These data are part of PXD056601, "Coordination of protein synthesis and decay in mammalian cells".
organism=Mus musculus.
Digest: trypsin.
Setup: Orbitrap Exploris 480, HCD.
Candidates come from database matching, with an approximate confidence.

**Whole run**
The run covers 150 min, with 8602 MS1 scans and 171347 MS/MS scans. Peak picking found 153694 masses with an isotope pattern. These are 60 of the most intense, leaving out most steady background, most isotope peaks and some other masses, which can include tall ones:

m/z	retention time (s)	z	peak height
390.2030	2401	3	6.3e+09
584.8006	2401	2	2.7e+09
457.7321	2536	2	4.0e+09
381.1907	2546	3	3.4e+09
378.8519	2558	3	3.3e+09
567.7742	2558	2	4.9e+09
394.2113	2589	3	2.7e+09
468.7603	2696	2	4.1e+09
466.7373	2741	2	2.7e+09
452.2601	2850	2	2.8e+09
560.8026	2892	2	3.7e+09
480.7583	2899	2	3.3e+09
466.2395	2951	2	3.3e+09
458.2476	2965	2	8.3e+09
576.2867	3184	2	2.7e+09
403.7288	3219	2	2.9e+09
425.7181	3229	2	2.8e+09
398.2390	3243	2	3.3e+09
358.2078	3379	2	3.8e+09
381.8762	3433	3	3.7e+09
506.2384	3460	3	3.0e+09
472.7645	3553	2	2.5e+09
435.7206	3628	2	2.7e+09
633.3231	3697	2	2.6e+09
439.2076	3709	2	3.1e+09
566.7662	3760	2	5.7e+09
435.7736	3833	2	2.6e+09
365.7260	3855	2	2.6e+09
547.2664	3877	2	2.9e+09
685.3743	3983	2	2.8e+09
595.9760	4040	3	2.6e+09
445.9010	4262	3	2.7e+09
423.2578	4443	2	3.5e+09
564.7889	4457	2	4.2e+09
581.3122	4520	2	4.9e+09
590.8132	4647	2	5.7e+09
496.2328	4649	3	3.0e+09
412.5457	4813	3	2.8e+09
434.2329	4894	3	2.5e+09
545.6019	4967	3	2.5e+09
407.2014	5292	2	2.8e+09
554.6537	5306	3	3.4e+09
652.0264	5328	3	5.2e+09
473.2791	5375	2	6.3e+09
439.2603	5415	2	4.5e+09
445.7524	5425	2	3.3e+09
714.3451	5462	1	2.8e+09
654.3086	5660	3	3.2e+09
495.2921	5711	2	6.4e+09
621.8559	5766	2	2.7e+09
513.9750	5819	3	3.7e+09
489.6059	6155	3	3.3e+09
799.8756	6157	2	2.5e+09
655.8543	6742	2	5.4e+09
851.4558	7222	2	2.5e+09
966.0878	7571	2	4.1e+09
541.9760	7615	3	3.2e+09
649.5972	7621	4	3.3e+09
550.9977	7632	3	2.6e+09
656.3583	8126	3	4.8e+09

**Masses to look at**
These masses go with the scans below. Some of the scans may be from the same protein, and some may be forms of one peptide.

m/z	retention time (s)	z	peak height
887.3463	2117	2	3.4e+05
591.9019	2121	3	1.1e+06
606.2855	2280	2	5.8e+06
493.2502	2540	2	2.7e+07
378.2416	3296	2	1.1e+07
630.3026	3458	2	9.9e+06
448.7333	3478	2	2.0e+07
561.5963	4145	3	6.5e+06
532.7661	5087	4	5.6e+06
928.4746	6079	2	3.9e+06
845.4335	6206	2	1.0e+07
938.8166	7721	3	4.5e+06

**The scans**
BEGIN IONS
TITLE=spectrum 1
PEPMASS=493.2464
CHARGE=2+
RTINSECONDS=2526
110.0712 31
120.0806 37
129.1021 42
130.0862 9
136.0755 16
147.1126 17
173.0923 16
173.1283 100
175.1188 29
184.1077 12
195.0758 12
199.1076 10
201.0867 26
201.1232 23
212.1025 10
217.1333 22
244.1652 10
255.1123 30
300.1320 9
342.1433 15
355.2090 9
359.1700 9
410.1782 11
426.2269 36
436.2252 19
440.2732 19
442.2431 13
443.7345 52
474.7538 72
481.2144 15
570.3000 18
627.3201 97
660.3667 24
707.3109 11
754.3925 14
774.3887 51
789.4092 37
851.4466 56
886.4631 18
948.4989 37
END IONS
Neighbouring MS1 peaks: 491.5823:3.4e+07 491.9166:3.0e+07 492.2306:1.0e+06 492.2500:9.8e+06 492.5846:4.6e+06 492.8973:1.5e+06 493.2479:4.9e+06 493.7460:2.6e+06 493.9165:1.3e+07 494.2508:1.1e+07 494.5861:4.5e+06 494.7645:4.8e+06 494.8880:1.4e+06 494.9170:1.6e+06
Labelled peaks: y1 +K = 147.1126; y3 +HA = 355.2090; y4 +S = 442.2431; y6 +GA = 570.3000; y7 +G = 627.3201; y8 +F = 774.3887; y9^2 +P = 436.2252; b2 +NP = 212.1025; b3 +F = 359.1700; y1-H2O = 129.1021; y1-NH3 = 130.0862; y2-NH3 = 201.1232; b2-NH3 = 195.0758; b3-NH3 = 342.1433; a2 = 184.1077; H immonium = 110.0712; F immonium = 120.0806
Assignment: NPFGGASHAK
P(correct): 0.99
Other candidates: none close
Source protein: Small ribosomal subunit protein uS12 (Rps23, P62267)

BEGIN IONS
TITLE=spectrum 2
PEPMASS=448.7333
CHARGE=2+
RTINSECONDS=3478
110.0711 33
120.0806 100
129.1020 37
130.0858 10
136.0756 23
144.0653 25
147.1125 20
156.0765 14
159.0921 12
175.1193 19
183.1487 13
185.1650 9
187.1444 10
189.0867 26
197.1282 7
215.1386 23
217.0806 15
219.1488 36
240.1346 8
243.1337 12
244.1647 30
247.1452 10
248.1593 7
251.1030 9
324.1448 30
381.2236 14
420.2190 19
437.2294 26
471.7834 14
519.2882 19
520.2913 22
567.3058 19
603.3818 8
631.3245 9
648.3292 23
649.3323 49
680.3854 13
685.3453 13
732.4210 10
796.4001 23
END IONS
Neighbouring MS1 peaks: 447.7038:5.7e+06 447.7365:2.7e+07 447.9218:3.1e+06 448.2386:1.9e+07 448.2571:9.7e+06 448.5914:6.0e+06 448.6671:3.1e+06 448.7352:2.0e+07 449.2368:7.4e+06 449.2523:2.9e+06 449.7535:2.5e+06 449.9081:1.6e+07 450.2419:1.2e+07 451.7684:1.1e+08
Labelled peaks: y1 +K = 147.1125; y2 +P = 244.1647; y3 +H = 381.2236; y4 +W = 567.3058; y5 +L = 680.3854; b2 +DT = 217.0806; y1-H2O = 129.1020; y1-NH3 = 130.0858; a2 = 189.0867; LWH internal = 437.2294; H immonium = 110.0711; W immonium = 159.0921
Assignment: DTLWHPK
P(correct): 0.99
Other candidates: none close
Source protein: Erbin (Erbin, Q80TH2)

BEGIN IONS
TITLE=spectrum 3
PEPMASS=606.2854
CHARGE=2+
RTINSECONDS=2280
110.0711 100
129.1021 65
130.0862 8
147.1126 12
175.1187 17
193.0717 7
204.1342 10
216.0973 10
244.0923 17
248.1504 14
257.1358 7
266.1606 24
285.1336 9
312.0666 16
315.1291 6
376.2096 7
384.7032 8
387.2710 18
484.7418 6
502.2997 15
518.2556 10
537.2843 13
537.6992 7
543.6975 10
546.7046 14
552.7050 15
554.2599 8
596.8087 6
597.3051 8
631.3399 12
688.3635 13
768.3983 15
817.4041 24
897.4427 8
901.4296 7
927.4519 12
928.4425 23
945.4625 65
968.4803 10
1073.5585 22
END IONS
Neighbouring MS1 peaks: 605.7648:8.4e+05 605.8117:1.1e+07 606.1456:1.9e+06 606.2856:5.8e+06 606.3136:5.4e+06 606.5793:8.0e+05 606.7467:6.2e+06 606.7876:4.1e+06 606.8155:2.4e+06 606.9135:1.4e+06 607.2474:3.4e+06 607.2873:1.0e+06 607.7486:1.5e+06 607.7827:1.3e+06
Labelled peaks: y1 +K = 147.1126; y5 = 518.2556; y6 +I = 631.3399; y7 +H = 768.3983; y7^2 = 384.7032; y8 +E = 897.4427; y9 +A = 968.4803; y9^2 = 484.7418; b2 +NE = 244.0923; b3 +A = 315.1291; y1-H2O = 129.1021; y1-NH3 = 130.0862; a2 = 216.0973; H immonium = 110.0711
Assignment: NEAEHIENGAK
P(correct): 0.99
Other candidates: none close
Source protein: Erbin (Erbin, Q80TH2)
Probably mixed in: HKQEADDIVR/2 at m/z 605.81, with y1 = 175.1187; b2 = 266.1606; y3 = 387.2710; y4 = 502.2997; y6 = 688.3635; y7 = 817.4041; y8 = 945.4625; y9 = 1073.5585

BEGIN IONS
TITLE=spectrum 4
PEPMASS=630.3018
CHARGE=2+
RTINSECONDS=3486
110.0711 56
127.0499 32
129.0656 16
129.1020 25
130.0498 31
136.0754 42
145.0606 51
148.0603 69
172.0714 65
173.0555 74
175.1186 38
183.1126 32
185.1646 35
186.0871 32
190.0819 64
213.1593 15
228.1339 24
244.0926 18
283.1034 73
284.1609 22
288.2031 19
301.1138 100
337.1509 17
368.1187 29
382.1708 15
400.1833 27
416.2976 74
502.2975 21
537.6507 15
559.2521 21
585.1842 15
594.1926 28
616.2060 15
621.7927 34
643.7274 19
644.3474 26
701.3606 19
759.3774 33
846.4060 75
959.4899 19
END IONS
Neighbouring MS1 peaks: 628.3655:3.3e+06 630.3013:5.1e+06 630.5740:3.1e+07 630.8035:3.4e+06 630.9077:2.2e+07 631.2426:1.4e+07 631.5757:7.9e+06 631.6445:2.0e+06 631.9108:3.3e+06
Labelled peaks: y1 +R = 175.1186; y5 = 701.3606; b5 = 559.2521; y6-NH3^2 = 400.1833; p-NH3^2 = 621.7927; Y immonium = 136.0754
Assignment: RTEGDYLSYR
P(correct): 0.60
Other candidates: none close
Source protein: Erbin (Erbin, Q80TH2), if the peptide is right

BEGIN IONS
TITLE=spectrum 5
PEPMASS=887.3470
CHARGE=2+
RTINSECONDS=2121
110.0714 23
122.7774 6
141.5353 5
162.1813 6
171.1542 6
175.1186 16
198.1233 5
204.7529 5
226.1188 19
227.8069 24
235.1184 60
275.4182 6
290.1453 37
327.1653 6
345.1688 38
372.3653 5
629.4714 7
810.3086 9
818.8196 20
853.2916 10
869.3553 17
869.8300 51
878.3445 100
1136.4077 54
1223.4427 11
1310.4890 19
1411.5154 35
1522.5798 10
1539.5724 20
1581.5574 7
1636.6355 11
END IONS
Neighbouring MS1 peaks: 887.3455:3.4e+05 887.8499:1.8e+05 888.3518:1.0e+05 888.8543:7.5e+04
Labelled peaks: y1 +R = 175.1186; y2 +D = 290.1453; y6 = 853.2916; y9 +PGE = 1136.4077; y10 +S = 1223.4427; y12 +TS = 1411.5154; y13 +Q = 1539.5724; y14 +P = 1636.6355; y14^2 = 818.8196; b2 +HP = 235.1184; y14-NH3^2 = 810.3086; b3-H2O = 345.1688; b14-H2O = 1581.5574; p-H2O^2 = 878.3445; PQ-CO internal = 198.1233; PQ internal = 226.1188; PQT internal = 327.1653; H immonium = 110.0714
Assignment: HPQTSSPGEC[+57.0215]C[+57.0215]QDDR
P(correct): 0.99
Other candidates: none close
Source protein: Erbin (Erbin, Q80TH2)

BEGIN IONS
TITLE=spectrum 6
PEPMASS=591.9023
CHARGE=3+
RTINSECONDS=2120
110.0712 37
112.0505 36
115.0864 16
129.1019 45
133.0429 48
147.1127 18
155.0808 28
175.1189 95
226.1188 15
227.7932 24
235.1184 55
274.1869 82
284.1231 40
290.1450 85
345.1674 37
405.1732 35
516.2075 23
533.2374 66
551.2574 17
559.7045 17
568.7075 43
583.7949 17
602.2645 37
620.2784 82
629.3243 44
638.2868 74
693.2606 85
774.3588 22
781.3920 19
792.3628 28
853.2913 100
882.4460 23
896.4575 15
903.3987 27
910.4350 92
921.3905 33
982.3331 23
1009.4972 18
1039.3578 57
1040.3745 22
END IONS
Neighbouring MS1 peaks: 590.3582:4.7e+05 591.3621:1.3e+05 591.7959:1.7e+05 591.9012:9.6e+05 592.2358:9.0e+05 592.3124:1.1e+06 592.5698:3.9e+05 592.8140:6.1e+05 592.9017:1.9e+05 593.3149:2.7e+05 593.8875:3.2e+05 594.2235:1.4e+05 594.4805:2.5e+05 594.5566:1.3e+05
Same neutral mass as scan 5, in a different charge state and at about the same time. Recurring here: scan 5's b2, y1, y2 and y6.
Labelled peaks: y1 +R = 175.1189; y2 +D = 290.1450; y3 +D = 405.1732; y5 +C[+57.0215]Q = 693.2606; y6 +C[+57.0215] = 853.2913; y7 +E = 982.3331; y8 +G = 1039.3578; y9^2 +P = 568.7075; b2 +HP = 235.1184; b5 +QTS = 551.2574; b6 +S = 638.2868; b8 +PG = 792.3628; y4-NH3 = 516.2075; y9-H2O^2 = 559.7045; b3-H2O = 345.1674; b6-H2O = 620.2784; b8-H2O = 774.3588; b9-H2O = 903.3987; PG internal = 155.0808; PQ internal = 226.1188; PGE internal = 284.1231; H immonium = 110.0712; C(cam) immonium = 133.0429
Assignment: HPQTSSPGEC[+57.0215]C[+57.0215]QDDR
P(correct): 0.99
Other candidates: none close
Source protein: Erbin (Erbin, Q80TH2)

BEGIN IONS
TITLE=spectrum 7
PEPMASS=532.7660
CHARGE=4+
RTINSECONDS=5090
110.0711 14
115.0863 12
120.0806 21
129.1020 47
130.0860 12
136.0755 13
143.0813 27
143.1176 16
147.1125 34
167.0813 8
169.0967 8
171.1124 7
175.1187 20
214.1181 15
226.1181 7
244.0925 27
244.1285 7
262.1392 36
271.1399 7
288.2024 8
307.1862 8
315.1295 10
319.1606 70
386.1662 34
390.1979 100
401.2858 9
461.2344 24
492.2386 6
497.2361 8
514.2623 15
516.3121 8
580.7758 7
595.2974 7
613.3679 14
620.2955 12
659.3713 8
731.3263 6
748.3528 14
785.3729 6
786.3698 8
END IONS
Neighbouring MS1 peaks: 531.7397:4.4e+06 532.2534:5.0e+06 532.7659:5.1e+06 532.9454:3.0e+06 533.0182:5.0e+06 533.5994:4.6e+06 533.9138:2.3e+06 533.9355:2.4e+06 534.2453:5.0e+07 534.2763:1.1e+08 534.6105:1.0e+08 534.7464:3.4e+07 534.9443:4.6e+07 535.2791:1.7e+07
Labelled peaks: y1 +R = 175.1187; y2 +I = 288.2024; y3 +I = 401.2858; y4 +D = 516.3121; y5 +P = 613.3679; y5^2 = 307.1862; b2 +AV = 171.1124; b10^2 = 580.7758; b11-H2O^2 = 620.2955; a2 = 143.1176; H immonium = 110.0711; F immonium = 120.0806
Assignment: AVFKFDSNHNPEEPDIIR
P(correct): 0.90
Other candidates: none close
Source protein: Erbin (Erbin, Q80TH2)

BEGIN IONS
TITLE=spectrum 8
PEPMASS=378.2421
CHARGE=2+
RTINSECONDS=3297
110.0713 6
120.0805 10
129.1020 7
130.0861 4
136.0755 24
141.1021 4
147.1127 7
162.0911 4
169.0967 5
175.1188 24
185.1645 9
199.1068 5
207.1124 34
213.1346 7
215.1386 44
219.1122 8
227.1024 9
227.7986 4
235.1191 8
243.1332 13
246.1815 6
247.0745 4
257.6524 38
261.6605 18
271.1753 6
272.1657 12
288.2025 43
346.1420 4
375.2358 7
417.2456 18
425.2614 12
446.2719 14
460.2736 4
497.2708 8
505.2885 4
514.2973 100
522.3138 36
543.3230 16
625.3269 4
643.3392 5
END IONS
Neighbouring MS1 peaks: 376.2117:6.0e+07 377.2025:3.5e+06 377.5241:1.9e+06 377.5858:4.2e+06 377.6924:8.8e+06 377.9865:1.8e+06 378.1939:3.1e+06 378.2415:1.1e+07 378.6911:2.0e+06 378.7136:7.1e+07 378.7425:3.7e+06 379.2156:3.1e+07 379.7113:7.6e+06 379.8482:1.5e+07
Labelled peaks: y1 +R = 175.1188; y3 +VT = 375.2358; y4 +A = 446.2719; y5 +P = 543.3230; y5^2 = 272.1657; a2 = 185.1645
Assignment: LVPAVTR
P(correct): 0.90
Other candidates: none close
Source protein: Erbin (Erbin, Q80TH2)

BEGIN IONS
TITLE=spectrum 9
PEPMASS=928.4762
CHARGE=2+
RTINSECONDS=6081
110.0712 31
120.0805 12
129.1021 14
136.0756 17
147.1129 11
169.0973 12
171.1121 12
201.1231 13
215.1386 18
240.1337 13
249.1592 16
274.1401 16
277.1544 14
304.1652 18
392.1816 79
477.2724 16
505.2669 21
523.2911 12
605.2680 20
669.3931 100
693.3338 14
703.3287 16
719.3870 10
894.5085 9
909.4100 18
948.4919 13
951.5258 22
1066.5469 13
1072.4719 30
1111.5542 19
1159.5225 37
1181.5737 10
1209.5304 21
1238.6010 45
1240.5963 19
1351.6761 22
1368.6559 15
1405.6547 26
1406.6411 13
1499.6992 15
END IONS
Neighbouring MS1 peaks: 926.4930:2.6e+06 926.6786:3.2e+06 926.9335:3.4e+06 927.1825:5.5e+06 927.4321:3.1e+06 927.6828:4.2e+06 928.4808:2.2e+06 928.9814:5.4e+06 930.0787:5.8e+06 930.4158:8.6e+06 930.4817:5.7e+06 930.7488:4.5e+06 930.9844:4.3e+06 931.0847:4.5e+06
Labelled peaks: y1 +K = 147.1129; y7 = 669.3931; y9 +PQ = 894.5085; y10 +G = 951.5258; y11 +D = 1066.5469; y12 +D = 1181.5737; y13 +G = 1238.6010; y14 +L = 1351.6761; b2 +IY = 277.1544; b3 +D = 392.1816; b4 +I = 505.2669; y1-H2O = 129.1021; a2 = 249.1592; a4 = 477.2724; LG internal = 171.1121; PPSAAV internal = 523.2911; Y immonium = 136.0756
Assignment: IYDILGDDGPQPPSAAVK
P(correct): 0.99
Other candidates: none close
Source protein: Erbin (Erbin, Q80TH2)

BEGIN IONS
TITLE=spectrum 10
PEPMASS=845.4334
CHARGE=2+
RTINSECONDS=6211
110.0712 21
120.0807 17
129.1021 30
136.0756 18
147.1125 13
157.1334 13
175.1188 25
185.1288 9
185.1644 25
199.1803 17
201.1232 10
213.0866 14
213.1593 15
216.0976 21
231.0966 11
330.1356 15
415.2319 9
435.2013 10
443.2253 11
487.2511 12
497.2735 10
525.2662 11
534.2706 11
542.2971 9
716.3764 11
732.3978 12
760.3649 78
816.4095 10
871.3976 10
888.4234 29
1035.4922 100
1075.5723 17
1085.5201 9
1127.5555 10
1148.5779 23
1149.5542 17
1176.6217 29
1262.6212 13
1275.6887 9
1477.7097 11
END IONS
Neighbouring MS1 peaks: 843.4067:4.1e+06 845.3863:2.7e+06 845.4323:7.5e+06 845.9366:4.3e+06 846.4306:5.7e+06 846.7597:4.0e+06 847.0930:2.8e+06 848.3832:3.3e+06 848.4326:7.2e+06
Labelled peaks: y1 +R = 175.1188; y3 +ME = 435.2013; y4 +V = 534.2706; y6 +PE = 760.3649; y7 +Q = 888.4234; y8 +F = 1035.4922; y9 +I = 1148.5779; y10 +N = 1262.6212; y12 +TN = 1477.7097; b2 +LV = 213.1593; b5 +TNN = 542.2971; y7-NH3 = 871.3976; b5-NH3 = 525.2662; a2 = 185.1644; VT internal = 201.1232; TN internal = 216.0976; TNNI internal = 443.2253; F immonium = 120.0807
Assignment: LVTNNIFQPEVMER
P(correct): 0.99
Other candidates: none close
Source protein: Erbin (Erbin, Q80TH2)

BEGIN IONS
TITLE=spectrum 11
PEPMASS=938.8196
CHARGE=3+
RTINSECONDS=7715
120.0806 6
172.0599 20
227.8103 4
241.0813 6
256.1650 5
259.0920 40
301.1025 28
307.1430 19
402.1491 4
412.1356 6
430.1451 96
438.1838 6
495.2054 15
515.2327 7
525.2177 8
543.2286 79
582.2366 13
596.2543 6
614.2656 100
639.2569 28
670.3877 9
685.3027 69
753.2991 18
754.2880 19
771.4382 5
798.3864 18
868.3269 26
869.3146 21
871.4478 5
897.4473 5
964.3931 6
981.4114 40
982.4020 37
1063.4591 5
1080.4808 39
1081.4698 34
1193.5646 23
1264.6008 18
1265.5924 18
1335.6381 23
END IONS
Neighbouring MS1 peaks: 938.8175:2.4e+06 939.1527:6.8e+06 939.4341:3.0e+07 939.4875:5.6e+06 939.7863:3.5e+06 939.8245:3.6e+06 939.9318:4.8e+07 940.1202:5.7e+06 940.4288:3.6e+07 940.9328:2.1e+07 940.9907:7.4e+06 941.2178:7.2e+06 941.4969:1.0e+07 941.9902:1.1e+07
Labelled peaks: F immonium = 120.0806
Assignment: SATLLYDQPLQVFTAASSSSELLSGTK
P(correct): 0.45
Other candidates: none close
Source protein: Erbin (Erbin, Q80TH2), if the peptide is right

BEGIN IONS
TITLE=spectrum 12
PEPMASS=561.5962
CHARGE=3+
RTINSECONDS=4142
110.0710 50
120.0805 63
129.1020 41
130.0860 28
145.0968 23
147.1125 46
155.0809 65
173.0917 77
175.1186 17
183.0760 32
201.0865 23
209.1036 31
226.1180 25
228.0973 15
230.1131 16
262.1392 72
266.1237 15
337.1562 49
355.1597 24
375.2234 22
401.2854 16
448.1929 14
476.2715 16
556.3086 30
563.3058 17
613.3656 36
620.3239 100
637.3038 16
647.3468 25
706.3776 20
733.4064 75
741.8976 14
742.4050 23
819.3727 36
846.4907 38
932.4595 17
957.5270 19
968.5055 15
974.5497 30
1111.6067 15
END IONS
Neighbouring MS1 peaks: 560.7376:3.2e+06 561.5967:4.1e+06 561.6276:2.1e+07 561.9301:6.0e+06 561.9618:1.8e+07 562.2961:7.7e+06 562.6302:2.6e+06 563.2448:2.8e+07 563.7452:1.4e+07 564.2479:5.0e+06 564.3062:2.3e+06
Compared with scan 7, this peptide measures about 445.27 Da lighter. Recurring here: that scan's y1, y3 and y5.
Labelled peaks: y1 +R = 175.1186; y3 +II = 401.2854; y5 +PD = 613.3656; y6 +E = 742.4050; y8 +PE = 968.5055; H immonium = 110.0710; F immonium = 120.0805
Assignment: FDSNHNPEEPDIIR
P(correct): 0.90
Other candidates: none close
Source protein: Erbin (Erbin, Q80TH2)

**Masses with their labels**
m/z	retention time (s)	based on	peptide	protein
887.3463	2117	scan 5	HPQTSSPGEC[+57.0215]C[+57.0215]QDDR	Erbin
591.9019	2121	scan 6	HPQTSSPGEC[+57.0215]C[+57.0215]QDDR	Erbin
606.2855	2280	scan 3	NEAEHIENGAK	Erbin
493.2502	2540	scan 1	NPFGGASHAK	Rps23
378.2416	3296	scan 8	LVPAVTR	Erbin
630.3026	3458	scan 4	RTEGDYLSYR (uncertain)	Erbin, if the peptide is right
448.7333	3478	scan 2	DTLWHPK	Erbin
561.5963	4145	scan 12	FDSNHNPEEPDIIR	Erbin
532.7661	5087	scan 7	AVFKFDSNHNPEEPDIIR	Erbin
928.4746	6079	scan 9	IYDILGDDGPQPPSAAVK	Erbin
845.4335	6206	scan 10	LVTNNIFQPEVMER	Erbin
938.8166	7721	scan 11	SATLLYDQPLQVFTAASSSSELLSGTK (only a guess)	Erbin, if the peptide is right

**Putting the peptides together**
- Scans 2, 3, 5, 6, 7, 8, 9, 10 and 12: 8 peptides of Erbin (Erbin, Q80TH2). These scans cover residues 767-780, 799-809, 880-897, 939-956, 987-993, 1063-1069 and 1204-1218 of its 1402 residues. Scans 4 and 11 may belong here too.